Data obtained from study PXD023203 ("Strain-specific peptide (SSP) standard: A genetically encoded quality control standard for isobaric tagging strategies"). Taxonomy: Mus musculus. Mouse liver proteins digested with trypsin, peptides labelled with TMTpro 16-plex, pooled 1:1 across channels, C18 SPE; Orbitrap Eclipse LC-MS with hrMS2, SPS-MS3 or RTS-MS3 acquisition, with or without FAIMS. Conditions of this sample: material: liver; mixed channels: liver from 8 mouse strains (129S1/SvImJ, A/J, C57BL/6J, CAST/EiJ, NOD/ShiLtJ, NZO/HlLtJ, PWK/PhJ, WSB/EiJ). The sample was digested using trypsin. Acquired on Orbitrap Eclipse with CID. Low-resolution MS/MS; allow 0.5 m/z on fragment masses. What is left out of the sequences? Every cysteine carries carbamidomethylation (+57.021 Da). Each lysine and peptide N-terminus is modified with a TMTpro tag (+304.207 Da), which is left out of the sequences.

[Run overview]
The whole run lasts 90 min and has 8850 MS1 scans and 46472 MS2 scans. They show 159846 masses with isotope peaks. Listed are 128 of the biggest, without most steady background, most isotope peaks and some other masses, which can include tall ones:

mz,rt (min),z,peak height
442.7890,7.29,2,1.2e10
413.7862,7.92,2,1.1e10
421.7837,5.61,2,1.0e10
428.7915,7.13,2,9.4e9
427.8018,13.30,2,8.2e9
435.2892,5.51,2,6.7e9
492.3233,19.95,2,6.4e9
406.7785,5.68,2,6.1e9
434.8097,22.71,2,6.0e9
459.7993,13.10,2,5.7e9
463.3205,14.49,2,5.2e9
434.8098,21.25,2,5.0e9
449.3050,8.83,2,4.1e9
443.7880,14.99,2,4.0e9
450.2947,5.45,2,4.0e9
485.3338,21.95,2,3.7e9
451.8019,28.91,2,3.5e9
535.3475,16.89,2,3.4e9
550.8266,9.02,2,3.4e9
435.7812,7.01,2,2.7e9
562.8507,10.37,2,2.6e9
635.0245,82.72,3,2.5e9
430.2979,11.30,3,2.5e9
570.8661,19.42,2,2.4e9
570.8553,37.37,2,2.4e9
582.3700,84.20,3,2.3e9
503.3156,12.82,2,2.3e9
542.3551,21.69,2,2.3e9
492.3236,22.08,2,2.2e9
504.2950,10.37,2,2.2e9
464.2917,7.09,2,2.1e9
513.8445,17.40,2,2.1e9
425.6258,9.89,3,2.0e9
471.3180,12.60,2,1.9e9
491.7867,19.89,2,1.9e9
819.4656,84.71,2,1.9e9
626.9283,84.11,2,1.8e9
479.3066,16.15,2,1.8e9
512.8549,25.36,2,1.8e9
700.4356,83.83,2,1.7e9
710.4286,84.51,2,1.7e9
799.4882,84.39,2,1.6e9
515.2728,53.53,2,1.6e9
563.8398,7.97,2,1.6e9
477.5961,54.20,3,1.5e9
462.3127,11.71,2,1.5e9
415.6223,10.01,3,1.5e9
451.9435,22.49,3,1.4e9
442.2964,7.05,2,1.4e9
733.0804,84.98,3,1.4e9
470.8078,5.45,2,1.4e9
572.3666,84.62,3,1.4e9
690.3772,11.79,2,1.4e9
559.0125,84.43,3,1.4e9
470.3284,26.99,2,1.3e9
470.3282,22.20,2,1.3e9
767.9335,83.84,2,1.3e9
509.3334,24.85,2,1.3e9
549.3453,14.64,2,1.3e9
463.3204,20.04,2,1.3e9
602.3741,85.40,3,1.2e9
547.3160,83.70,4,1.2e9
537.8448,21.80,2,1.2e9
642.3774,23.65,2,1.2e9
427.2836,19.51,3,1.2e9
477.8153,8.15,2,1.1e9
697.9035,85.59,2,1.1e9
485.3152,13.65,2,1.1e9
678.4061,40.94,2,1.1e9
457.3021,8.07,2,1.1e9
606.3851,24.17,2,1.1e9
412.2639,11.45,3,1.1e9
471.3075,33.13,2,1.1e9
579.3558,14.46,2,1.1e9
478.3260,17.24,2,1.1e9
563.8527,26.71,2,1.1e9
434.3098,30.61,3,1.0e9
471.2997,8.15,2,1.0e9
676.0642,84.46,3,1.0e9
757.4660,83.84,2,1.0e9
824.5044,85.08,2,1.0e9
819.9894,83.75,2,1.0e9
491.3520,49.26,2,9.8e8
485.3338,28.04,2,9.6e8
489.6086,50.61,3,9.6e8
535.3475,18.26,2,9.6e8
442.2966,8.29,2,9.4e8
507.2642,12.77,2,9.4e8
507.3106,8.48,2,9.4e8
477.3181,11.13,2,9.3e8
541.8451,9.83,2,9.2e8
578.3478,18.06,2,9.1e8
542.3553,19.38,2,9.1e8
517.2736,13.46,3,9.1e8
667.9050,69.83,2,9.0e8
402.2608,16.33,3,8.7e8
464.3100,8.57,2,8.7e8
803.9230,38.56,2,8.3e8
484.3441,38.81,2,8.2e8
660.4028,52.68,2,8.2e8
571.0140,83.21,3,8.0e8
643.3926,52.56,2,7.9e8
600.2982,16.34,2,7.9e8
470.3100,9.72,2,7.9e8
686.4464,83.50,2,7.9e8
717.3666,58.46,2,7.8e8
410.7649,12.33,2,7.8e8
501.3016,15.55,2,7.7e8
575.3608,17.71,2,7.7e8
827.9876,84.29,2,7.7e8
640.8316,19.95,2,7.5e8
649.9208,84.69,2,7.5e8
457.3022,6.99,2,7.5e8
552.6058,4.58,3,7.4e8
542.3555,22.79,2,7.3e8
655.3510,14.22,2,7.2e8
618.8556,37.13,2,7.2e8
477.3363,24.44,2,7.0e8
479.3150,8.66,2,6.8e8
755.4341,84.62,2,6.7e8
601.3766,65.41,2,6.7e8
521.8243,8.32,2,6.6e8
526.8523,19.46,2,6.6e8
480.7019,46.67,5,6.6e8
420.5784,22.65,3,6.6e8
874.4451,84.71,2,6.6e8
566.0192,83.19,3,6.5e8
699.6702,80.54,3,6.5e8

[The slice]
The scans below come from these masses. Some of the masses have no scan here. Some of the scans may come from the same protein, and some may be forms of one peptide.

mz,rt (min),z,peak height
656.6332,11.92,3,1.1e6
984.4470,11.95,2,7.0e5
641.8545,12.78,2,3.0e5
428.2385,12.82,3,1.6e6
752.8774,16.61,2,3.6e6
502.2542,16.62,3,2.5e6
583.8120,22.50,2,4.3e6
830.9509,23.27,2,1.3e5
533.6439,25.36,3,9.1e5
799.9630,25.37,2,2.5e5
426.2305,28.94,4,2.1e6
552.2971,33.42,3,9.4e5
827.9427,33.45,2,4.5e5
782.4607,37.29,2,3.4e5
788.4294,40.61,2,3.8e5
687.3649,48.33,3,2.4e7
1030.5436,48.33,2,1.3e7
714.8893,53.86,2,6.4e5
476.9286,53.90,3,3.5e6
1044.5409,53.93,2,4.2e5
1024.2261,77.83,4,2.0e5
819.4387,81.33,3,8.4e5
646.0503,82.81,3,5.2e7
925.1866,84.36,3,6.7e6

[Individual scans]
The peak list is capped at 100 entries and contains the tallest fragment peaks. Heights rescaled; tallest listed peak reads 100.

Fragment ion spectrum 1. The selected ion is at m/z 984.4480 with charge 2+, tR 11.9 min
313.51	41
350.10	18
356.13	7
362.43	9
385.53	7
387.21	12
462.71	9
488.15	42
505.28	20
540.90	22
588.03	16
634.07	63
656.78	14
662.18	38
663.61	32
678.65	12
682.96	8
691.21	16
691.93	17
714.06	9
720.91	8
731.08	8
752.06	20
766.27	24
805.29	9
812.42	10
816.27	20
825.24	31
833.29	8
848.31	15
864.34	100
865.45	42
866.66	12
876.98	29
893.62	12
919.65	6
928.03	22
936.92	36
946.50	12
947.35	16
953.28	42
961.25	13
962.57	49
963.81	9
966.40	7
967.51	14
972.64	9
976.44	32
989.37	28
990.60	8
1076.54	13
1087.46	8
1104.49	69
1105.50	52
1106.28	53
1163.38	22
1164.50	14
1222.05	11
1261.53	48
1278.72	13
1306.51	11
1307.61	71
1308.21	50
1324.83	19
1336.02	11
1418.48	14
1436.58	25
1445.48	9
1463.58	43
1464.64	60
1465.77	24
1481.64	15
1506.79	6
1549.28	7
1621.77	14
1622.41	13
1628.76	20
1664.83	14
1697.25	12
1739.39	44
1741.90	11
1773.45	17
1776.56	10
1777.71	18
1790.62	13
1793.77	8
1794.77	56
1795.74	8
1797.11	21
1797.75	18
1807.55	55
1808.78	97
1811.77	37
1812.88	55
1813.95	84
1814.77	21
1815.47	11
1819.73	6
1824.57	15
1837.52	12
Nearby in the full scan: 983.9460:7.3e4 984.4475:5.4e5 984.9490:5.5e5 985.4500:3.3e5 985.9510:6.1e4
Putative peptide: GGNESDDLANGETGGDR (99%)
Source protein: Transport and Golgi organization protein 1 homolog (Mia3, Q8BI84)
Fragment assignments: a3 or y5 505.28 | y6 634.07 | b4 662.18 | y7 691.21 | b5-18 731.08 | y8 805.29 | b6 864.34 | b6 M+1 865.45 | b7-18 961.25 | y10 989.37 | y11-17 1087.46 | y11 1104.49 | y11 M+1 1105.50 | b9 1163.38 | b9 M+1 1164.50 | y13 1306.51 | y14-17 1418.48 | b12-18 1445.48 | b12 1463.58 | b14 1621.77 | b16-17 1776.56 | b16 1793.77

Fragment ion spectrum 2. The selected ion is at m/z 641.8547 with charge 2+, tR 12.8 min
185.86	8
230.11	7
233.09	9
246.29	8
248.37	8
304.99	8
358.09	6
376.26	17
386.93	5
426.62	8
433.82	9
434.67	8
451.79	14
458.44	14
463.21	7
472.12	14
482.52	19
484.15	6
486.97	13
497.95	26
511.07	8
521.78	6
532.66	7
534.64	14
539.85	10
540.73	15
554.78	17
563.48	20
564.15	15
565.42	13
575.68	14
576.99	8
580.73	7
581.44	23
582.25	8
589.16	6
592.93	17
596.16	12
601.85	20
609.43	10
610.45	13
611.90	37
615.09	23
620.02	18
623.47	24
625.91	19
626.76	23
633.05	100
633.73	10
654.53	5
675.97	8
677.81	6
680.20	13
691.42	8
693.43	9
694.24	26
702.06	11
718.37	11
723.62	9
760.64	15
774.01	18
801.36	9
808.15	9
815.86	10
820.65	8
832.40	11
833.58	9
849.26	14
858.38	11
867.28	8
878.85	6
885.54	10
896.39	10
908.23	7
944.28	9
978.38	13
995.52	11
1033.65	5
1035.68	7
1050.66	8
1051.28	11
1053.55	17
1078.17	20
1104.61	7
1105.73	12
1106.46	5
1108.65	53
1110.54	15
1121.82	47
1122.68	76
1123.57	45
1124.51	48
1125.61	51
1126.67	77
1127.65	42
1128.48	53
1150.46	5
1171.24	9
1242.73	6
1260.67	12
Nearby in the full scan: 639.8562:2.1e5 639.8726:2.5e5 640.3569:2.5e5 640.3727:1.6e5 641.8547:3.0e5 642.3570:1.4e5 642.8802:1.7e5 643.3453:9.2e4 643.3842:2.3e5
Putative peptide: EMHVGHLR (99%)
Source protein: Arginine--tRNA ligase, cytoplasmic (Rars1, Q9D0I9)
Fragment assignments: y4 482.52 | b2 565.42 | y5 581.44 | y5 M+1 582.25 | precursor-18^2 633.05 | y6 718.37 | b4 801.36 | b5 858.38 | b6 995.52 | b7 1108.65

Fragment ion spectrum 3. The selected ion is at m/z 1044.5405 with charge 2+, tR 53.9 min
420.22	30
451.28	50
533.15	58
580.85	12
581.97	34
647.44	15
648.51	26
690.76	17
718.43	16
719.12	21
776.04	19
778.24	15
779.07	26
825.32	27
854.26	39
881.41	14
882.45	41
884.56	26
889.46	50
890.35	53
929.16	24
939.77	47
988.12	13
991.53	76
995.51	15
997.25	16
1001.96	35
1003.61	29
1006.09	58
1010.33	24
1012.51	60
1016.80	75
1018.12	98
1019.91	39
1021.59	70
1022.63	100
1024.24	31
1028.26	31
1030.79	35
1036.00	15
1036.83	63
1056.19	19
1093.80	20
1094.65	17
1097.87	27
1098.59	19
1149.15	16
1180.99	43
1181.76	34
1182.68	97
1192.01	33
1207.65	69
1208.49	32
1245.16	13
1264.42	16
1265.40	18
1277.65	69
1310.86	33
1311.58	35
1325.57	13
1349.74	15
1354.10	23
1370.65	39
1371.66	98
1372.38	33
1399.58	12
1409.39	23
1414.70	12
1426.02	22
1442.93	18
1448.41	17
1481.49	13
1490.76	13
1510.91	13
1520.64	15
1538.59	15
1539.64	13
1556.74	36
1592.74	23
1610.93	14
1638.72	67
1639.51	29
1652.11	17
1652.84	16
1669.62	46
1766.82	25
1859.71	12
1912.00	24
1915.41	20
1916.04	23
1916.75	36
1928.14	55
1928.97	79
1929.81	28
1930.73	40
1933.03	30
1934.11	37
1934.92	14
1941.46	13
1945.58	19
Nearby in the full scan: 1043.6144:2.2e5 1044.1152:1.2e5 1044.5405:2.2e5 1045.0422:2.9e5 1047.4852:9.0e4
Putative peptide: DINAYNGET(+27.99)PTEK (80%) / DINAYNGETPT(+27.99)EK (10%)
Source protein: Peroxiredoxin-6 (Prdx6, O08709)
Fragment assignments for the leading candidate: b1 420.22 | y1 451.28 | b2 533.15 | b3 647.44 | b4 718.43 | y4 or y11^2 778.24 | b5 881.41 | b6 995.51 | y6 1036.83 | y7 1093.80 | y7 M+1 1094.65 | y8 1207.65 | y8 M+1 1208.49 | y9 1370.65 | b11-18 1490.76

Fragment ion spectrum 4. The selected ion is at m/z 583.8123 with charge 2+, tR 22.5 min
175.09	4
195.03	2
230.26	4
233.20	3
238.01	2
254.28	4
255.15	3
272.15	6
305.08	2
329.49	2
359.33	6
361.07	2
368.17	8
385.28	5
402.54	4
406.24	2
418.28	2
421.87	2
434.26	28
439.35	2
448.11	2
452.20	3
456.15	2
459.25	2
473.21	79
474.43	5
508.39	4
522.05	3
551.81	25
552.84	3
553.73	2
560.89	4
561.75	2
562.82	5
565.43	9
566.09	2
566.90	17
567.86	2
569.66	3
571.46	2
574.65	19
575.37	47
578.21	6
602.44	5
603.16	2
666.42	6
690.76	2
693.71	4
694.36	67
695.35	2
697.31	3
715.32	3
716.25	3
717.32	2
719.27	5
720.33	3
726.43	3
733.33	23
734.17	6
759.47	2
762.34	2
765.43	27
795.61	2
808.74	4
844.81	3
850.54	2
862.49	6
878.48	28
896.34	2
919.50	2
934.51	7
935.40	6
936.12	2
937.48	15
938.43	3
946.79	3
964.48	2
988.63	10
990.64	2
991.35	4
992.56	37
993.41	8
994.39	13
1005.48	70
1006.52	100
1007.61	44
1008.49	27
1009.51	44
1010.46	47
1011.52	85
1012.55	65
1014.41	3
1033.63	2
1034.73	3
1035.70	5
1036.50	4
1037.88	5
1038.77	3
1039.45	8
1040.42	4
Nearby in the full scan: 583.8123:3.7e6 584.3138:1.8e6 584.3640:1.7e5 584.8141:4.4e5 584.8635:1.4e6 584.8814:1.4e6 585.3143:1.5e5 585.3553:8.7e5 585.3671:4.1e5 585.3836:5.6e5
Putative peptide: EMEALNR (99%)
Source protein: Monocarboxylate transporter 2 (Slc16a7, O70451)
Fragment assignments: y1 175.09 | y2-17 272.15 | y3-17 385.28 | b1 434.26 | y4 473.21 | b2 565.43 | precursor-18^2 574.65 | y5 602.44 | a3 666.42 | b3 694.36 | b3 M+1 695.35 | y6-18 715.32 | y6 733.33 | y6 M+1 734.17 | b4 765.43 | b5 878.48 | a6 964.48 | b6 992.56 | b6 M+1 993.41

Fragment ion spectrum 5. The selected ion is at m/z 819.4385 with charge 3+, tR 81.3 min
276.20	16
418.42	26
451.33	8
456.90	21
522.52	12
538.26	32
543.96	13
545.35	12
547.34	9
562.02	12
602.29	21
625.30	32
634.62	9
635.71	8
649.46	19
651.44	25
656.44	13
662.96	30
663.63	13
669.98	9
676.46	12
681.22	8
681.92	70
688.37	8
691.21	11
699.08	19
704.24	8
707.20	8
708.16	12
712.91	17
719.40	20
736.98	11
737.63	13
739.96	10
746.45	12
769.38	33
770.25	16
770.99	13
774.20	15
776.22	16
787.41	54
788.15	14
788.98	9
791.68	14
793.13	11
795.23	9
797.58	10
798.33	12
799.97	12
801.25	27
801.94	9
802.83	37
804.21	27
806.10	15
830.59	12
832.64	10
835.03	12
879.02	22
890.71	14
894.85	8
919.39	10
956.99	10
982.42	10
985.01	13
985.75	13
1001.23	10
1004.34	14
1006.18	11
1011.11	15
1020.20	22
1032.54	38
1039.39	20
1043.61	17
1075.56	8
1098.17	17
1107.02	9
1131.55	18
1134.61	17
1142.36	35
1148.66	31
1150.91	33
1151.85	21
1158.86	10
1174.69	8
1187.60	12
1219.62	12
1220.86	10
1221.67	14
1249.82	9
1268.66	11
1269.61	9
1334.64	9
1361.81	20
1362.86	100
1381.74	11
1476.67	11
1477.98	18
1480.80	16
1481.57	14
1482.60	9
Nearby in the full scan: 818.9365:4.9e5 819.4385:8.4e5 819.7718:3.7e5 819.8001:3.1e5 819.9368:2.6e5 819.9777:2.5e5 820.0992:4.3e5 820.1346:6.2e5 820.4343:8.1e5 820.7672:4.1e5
Putative peptide: IPPYHYIHVLDQNSNVSR (99%)
Source protein: Major vault protein (Mvp, Q9EQK5)
Fragment assignments: b1 418.42 | b5^2 456.90 | b6^2 538.26 | b8^2 663.63 | y6 676.46 | b9^2 712.91 | b10^2 769.38 | y7-17 787.41 | y8 919.39 | y17^2 1020.20 | y9 1032.54 | b6 1075.56 | b16^2 1098.17 | y10 1131.55 | y11 1268.66 | y11 M+1 1269.61 | y12 1381.74

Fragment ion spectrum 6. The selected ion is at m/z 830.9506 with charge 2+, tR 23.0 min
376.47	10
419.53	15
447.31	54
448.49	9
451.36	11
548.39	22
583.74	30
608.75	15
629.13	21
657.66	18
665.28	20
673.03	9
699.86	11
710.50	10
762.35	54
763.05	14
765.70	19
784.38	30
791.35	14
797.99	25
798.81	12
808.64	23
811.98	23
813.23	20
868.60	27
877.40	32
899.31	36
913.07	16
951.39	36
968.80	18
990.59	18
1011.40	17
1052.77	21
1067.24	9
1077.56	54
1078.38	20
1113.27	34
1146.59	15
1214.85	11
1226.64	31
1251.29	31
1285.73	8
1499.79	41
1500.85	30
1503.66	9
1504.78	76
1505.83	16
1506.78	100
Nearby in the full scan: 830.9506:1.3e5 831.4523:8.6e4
Putative peptide: AAHSIDTLGSASAR (99%)
Source protein: Acyl-CoA dehydrogenase family member 11 (Acad11, Q80XL6)
Fragment assignments: b2 447.31 | b2 M+1 448.49 | y6 548.39 | y8 762.35 | b5 784.38 | y9 877.40 | b6 899.31 | y10 990.59 | y11 1077.56 | y11 M+1 1078.38 | y13 1285.73

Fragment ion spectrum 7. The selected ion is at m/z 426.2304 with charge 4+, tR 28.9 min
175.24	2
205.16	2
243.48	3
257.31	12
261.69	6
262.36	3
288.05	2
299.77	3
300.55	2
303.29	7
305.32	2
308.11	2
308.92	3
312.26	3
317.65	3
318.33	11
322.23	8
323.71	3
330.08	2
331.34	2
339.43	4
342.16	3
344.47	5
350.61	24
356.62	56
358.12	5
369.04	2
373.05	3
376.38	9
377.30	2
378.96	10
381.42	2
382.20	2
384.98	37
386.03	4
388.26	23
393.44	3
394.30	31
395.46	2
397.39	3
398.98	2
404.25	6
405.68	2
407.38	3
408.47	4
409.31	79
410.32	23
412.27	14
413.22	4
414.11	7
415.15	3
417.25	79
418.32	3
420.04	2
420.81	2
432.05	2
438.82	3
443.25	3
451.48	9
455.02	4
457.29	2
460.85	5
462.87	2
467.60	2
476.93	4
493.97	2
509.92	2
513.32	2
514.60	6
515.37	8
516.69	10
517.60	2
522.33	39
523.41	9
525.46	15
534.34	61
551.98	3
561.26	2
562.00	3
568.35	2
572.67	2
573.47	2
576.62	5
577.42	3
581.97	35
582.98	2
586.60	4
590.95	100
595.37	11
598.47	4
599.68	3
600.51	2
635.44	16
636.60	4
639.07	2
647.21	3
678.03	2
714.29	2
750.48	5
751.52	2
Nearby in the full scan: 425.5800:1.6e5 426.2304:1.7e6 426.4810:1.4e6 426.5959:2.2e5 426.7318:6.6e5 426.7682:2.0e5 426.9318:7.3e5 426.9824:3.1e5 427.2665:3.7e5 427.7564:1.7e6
Putative peptide: AHSNHTDIISFR (99%)
Source protein: Alanine--glyoxylate aminotransferase 2, mitochondrial (Agxt2, Q3UEG6)
Fragment assignments: y1 175.24 | b2^2 257.31 | y5^2 or b6^3 318.33 | y2 322.23 | b7^3 356.62 | b1 376.38 | b1 M+1 377.30 | b8^3 394.30 | y3 409.31 | y3 M+1 410.32 | b2 513.32 | y4 522.33 | y4 M+1 523.41 | b7-18^2 525.46 | b7^2 534.34 | b8-18^2 581.97 | b8^2 590.95 | y10^2 595.37 | y5 635.44 | y5 M+1 636.60 | y6 750.48 | y6 M+1 751.52

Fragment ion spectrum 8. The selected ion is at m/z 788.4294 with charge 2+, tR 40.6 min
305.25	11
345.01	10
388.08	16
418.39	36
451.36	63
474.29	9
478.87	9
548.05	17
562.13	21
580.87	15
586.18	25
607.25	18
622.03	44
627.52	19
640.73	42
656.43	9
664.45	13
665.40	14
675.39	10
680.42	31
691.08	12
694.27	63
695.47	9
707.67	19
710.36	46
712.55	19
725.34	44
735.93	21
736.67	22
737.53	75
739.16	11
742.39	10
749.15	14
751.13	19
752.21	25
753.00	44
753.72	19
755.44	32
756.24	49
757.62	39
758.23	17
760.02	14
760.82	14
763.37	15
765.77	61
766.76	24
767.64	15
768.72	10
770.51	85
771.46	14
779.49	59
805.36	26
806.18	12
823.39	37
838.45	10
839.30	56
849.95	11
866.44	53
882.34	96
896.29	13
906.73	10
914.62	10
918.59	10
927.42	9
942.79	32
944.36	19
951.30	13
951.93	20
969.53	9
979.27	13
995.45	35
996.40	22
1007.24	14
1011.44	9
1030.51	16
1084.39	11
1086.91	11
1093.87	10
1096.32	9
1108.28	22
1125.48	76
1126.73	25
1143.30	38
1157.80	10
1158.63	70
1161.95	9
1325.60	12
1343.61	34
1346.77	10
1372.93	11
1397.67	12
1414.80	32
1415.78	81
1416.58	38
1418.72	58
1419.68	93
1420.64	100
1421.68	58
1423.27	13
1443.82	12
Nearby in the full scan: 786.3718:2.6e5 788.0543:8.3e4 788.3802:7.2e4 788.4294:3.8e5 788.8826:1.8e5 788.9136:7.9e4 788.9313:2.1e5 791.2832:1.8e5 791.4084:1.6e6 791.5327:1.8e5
Putative peptide: LYEEGS(+27.99)NK (90%)
Source protein: Proteasome subunit alpha type-3 (Psma3, O70435)
Fragment assignments: b1 418.39 | y1 451.36 | y3 680.42 | b3 710.36 | y4 737.53 | precursor-18^2 779.49 | b4 839.30 | y5 866.44 | y6 995.45 | y6 M+1 996.40 | b6 1011.44 | b7 1125.48 | y7 1158.63

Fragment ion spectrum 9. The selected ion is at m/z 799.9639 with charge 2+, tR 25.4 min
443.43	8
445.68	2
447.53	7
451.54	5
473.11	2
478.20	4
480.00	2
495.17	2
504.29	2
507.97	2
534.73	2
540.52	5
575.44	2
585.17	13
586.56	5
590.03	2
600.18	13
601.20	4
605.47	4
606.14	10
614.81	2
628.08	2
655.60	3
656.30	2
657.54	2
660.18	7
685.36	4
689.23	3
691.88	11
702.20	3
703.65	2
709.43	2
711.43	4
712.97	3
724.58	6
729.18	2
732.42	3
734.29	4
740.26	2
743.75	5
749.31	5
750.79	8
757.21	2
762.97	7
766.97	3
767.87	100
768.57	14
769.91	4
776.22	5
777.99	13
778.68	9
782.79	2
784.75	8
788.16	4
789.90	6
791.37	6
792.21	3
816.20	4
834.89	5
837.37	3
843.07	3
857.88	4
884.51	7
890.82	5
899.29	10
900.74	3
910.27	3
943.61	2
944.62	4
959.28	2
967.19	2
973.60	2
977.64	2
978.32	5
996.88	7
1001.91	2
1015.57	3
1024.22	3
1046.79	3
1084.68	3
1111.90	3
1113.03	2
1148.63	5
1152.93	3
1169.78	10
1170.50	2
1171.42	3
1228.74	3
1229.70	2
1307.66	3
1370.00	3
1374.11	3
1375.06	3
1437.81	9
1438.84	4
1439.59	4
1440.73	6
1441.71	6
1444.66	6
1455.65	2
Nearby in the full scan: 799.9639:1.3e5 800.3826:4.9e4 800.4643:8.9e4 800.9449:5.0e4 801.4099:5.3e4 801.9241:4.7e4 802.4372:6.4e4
Putative peptide: AAGAQIQGM(+15.99)K (90%)
Source protein: NAD(P) transhydrogenase, mitochondrial (Nnt, Q61941)
Fragment assignments: b3 504.29 | b4 575.44 | b5-18 685.36 | b7 944.62 | b9 1148.63

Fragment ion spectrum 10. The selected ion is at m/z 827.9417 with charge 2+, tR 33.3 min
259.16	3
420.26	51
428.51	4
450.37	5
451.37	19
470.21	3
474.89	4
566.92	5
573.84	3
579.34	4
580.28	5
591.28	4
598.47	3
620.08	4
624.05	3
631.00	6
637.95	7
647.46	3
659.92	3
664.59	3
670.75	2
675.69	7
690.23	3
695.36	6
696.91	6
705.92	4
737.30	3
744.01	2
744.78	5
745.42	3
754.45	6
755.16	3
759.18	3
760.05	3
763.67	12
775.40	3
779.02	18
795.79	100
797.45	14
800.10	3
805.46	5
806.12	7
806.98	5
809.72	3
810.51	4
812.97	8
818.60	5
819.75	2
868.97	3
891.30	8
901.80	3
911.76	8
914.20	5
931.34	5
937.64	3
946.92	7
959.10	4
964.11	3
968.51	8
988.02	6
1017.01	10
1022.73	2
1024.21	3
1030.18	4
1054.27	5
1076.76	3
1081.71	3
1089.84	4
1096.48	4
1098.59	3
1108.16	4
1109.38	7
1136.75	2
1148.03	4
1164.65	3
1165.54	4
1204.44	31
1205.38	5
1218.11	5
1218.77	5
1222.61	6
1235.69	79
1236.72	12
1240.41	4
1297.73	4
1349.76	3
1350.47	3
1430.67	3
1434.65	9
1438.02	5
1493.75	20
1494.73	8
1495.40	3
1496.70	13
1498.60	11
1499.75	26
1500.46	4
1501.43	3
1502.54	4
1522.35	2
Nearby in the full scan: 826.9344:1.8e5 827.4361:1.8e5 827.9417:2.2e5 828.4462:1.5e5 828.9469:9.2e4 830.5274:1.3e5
Putative peptide: DPNLSEEDK (90%)
Source protein: Transport and Golgi organization protein 1 homolog (Mia3, Q8BI84)
Fragment assignments: b1 420.26 | y1 451.37 | y3 695.36 | b8 1204.44 | b8 M+1 1205.38 | y8 1235.69 | y8 M+1 1236.72

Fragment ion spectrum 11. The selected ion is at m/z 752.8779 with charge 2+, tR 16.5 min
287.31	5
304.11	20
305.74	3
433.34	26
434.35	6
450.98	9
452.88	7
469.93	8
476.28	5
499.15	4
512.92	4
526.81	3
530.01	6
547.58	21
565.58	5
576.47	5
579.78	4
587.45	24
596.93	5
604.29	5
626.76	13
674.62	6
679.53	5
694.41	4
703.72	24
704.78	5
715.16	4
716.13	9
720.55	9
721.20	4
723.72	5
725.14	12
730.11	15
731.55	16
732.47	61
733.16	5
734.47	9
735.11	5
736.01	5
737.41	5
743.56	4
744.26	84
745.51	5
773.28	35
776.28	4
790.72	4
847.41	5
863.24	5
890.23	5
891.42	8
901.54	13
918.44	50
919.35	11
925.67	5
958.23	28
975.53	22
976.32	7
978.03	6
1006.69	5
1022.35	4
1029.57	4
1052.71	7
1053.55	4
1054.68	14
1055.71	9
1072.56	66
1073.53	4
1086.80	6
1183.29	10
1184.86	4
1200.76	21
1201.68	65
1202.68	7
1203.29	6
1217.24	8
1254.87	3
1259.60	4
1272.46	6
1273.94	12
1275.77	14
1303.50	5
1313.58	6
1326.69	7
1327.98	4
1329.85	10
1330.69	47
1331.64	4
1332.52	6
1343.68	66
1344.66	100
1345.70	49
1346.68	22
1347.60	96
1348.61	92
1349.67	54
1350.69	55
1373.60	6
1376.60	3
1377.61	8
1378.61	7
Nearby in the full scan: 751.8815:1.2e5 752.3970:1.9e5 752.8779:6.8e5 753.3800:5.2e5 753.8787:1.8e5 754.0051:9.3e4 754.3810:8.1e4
Putative peptide: QNGQWGPEER (99%)
Source protein: Galectin-9 (Lgals9, O08573)
Fragment assignments: y2 304.11 | b1 or y3 433.34 | b2 547.58 | a3 576.47 | y5 or b3-17 587.45 | b3 604.29 | b4 732.47 | precursor-18^2 744.26 | y6 773.28 | y7 or b5-17 901.54 | b5 918.44 | b5 M+1 919.35 | b6 975.53 | b7-18 1054.68 | b7-18 M+1 1055.71 | y9 1072.56 | y9 M+1 1073.53 | b8 1201.68 | b8 M+1 1202.68 | b9-17 1313.58 | b9 1330.69 | b9 M+1 1331.64

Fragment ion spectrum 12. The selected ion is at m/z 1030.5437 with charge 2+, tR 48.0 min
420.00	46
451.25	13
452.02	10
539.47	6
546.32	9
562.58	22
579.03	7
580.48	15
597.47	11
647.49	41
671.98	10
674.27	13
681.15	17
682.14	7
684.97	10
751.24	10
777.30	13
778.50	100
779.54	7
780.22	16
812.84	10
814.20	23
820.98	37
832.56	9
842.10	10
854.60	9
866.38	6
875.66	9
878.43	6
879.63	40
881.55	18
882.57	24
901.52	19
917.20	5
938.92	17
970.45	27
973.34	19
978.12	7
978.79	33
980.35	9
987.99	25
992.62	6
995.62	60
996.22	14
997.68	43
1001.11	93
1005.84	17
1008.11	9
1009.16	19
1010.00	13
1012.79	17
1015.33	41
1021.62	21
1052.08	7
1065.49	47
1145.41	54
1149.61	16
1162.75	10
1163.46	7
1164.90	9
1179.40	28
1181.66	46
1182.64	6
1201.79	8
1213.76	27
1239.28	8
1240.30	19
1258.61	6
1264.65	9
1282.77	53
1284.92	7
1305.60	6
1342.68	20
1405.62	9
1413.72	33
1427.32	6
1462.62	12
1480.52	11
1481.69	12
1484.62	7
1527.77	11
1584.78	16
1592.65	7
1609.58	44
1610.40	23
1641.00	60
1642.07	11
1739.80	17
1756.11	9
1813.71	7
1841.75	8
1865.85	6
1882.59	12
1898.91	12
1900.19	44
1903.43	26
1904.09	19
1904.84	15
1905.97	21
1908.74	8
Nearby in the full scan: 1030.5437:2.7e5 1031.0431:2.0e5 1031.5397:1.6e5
Putative peptide: DINAYNGETPTEK (99%)
Source protein: Peroxiredoxin-6 (Prdx6, O08709)
Fragment assignments: b1 420.00 | y1 451.25 | y2 580.48 | b3 647.49 | y9^2 671.98 | y4 778.50 | y4 M+1 779.54 | y12^2 820.98 | y5 879.63 | b5 881.55 | b6 995.62 | precursor-18^2 1021.62 | y7 1065.49 | b8-18 1163.46 | b8 1181.66 | b8 M+1 1182.64 | b9-18 1264.65 | b9 1282.77 | y9 1342.68 | y10 1413.72 | b11-18 1462.62 | y11 1527.77 | b12-17 1592.65 | b12 1609.58 | b12 M+1 1610.40 | y12 1641.00 | y12 M+1 1642.07

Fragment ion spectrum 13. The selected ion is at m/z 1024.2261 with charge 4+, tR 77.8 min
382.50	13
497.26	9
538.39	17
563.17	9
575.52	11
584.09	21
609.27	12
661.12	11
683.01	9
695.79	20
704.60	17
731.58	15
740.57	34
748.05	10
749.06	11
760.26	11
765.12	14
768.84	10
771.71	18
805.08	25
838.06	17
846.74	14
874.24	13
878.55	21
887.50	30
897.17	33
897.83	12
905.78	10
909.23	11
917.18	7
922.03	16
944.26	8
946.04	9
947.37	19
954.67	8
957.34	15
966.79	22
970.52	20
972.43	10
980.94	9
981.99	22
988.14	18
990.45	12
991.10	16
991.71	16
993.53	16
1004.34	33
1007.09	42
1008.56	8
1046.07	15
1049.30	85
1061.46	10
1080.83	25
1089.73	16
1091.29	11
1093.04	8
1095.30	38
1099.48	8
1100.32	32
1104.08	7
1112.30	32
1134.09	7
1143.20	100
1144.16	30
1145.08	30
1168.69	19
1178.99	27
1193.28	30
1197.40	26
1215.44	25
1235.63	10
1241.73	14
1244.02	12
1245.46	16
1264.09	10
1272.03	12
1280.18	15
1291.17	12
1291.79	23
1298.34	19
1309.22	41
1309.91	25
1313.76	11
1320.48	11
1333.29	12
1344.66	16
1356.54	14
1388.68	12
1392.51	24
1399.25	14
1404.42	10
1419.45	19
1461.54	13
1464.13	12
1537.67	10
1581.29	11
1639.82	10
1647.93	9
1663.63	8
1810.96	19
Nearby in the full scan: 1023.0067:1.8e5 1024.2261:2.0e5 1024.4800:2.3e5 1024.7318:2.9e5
Putative peptide: GEASVTNDNQSESSVSTPSASFEPDVCENPESK (90%)
Source protein: UBX domain-containing protein 4 (Ubxn4, Q8VCH8)
Fragment assignments: y2 538.39 | y5 878.55 | y6-17 or b17-18^2 990.45 | y16^2 1049.30 | b8-17 1061.46 | y17^2 1099.48 | y18-18^2 1134.09 | y18^2 1143.20 | b22^2 1244.02 | b10 1320.48 | b26^2 1464.13

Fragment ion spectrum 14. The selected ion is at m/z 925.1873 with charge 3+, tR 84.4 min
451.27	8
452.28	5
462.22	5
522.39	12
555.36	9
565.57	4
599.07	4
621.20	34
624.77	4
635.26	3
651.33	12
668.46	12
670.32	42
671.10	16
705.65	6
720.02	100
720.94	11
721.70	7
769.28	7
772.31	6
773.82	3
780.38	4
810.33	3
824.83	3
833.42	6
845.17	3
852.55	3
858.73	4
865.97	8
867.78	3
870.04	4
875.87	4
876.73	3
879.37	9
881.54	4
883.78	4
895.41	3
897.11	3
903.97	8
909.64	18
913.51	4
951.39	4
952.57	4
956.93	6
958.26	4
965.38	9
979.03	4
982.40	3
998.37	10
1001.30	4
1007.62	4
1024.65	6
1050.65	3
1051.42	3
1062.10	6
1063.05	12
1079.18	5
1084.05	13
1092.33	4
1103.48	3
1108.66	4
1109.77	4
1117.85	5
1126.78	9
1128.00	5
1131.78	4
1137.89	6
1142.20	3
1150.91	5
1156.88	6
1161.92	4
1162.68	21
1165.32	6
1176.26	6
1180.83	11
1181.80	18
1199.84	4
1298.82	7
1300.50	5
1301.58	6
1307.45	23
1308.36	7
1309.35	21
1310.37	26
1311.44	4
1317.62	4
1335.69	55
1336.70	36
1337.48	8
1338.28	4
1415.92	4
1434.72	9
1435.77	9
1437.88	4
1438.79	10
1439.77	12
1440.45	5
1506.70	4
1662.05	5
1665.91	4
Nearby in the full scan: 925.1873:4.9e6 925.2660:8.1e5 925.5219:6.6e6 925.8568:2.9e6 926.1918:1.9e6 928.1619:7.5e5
Putative peptide: KGESVMVVPTLS(+27.99)EEEAK (90%)
Source protein: Peroxiredoxin-6 (Prdx6, O08709)
Fragment assignments: y1 451.27 | y2 522.39 | b5^2 555.36 | b6^2 621.20 | y3 651.33 | y9^2 668.46 | b7^2 670.32 | b8^2 720.02 | y4 780.38 | y5 909.64 | y6 1024.65 | b14^2 1062.10 | b5 1109.77 | b15^2 1126.78 | y9 1335.69 | y9 M+1 1336.70 | y10 1434.72 | y10 M+1 1435.77 | b8 1438.79

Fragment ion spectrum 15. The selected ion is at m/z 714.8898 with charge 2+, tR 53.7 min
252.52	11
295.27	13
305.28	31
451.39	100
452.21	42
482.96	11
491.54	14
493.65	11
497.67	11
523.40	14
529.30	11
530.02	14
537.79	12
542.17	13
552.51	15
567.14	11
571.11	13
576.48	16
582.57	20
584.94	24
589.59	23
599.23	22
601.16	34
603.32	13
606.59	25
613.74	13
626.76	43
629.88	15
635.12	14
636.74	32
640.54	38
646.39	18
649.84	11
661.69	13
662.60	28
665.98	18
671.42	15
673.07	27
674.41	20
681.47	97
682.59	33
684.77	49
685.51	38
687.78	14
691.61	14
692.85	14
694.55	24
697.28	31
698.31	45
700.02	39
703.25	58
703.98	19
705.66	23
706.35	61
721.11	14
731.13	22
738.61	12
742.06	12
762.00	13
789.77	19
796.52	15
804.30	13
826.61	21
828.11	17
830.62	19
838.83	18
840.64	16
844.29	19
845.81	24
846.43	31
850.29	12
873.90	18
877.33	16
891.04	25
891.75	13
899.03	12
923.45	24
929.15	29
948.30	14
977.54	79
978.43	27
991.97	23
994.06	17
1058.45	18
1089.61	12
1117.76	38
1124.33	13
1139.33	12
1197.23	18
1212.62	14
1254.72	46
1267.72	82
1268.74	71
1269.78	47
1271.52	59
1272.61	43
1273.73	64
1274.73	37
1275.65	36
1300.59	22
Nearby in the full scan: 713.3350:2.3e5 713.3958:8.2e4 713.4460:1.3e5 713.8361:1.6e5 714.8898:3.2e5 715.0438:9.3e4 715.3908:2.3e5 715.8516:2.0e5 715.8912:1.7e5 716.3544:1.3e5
Putative peptide: FFVQYQHR (90%)
Source protein: Galectin-9 (Lgals9, O08573)
Fragment assignments: b2 599.23 | y4 603.32 | b3 698.31 | precursor-18^2 706.35 | b4 826.61 | y6 830.62 | y7 977.54 | y7 M+1 978.43 | b6 1117.76 | b7 1254.72

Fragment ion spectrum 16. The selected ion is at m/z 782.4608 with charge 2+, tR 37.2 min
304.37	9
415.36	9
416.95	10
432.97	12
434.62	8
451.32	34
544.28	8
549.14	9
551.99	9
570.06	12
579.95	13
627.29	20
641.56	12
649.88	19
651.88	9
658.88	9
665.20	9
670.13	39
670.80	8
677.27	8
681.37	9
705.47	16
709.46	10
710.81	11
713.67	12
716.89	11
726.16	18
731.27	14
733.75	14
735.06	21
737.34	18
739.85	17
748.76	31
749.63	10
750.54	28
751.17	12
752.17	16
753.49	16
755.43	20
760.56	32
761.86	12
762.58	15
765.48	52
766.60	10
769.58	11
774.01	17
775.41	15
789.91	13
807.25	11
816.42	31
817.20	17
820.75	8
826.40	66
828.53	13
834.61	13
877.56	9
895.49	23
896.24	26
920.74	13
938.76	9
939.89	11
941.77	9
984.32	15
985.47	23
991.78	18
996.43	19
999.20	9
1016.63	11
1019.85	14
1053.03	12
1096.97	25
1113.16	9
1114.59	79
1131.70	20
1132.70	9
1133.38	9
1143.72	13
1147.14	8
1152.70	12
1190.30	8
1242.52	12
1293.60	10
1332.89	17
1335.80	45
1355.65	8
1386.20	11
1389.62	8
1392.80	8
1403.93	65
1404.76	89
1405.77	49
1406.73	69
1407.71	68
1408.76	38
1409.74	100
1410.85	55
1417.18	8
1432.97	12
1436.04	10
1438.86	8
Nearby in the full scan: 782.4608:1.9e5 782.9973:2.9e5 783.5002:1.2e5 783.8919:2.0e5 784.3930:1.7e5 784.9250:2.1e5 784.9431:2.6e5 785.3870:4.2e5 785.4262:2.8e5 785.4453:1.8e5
Putative peptide: QHVFPAEK (99%)
Source protein: Acyl-CoA dehydrogenase family member 11 (Acad11, Q80XL6)
Fragment assignments: y1 451.32 | y4 748.76 | y4 M+1 749.63 | b4 816.42 | y5-18 877.56 | y5 895.49 | y7 1131.70 | y7 M+1 1132.70

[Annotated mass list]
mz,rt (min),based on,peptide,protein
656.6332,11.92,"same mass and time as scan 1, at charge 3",GGNESDDLANGETGGDR,Mia3
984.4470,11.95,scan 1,GGNESDDLANGETGGDR,Mia3
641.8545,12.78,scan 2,EMHVGHLR,Rars1
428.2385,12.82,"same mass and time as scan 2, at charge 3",EMHVGHLR,Rars1
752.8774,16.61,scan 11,QNGQWGPEER,Lgals9
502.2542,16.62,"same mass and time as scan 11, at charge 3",QNGQWGPEER,Lgals9
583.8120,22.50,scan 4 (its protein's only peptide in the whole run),EMEALNR,Slc16a7 (rests on one peptide)
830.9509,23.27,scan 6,AAHSIDTLGSASAR,Acad11
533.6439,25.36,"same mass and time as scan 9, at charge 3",AAGAQIQGM(+15.99)K,Nnt
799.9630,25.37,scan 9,AAGAQIQGM(+15.99)K,Nnt
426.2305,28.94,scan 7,AHSNHTDIISFR,Agxt2
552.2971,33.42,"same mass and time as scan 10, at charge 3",DPNLSEEDK,Mia3
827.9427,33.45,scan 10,DPNLSEEDK,Mia3
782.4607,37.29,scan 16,QHVFPAEK,Acad11
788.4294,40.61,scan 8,LYEEGS(+27.99)NK,Psma3
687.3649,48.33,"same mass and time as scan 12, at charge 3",DINAYNGETPTEK,Prdx6
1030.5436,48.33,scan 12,DINAYNGETPTEK,Prdx6
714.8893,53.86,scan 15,FFVQYQHR,Lgals9
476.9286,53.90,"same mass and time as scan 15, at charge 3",FFVQYQHR,Lgals9
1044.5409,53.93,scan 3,DINAYNGET(+27.99)PTEK (site uncertain),Prdx6
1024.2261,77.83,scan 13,GEASVTNDNQSESSVSTPSASFEPDVCENPESK,Ubxn4
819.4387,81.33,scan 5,IPPYHYIHVLDQNSNVSR,Mvp
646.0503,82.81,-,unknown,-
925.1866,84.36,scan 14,KGESVMVVPTLS(+27.99)EEEAK,Prdx6

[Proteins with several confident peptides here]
- Scans 1 and 10: 2 peptides of Transport and Golgi organization protein 1 homolog (Mia3, Q8BI84). These scans cover residues 358-366 and 1454-1470 of its 1930 residues.
- Scans 3, 12 and 14: 2 peptides of Peroxiredoxin-6 (Prdx6, O08709). These scans cover residues 85-97 and 183-199 of its 224 residues.
- Scans 6 and 16: 2 peptides of Acyl-CoA dehydrogenase family member 11 (Acad11, Q80XL6). These scans cover residues 391-398 and 690-703 of its 779 residues.
- Scans 11 and 15: 2 peptides of Galectin-9 (Lgals9, O08573). These scans cover residues 77-86 and 117-124 of its 353 residues.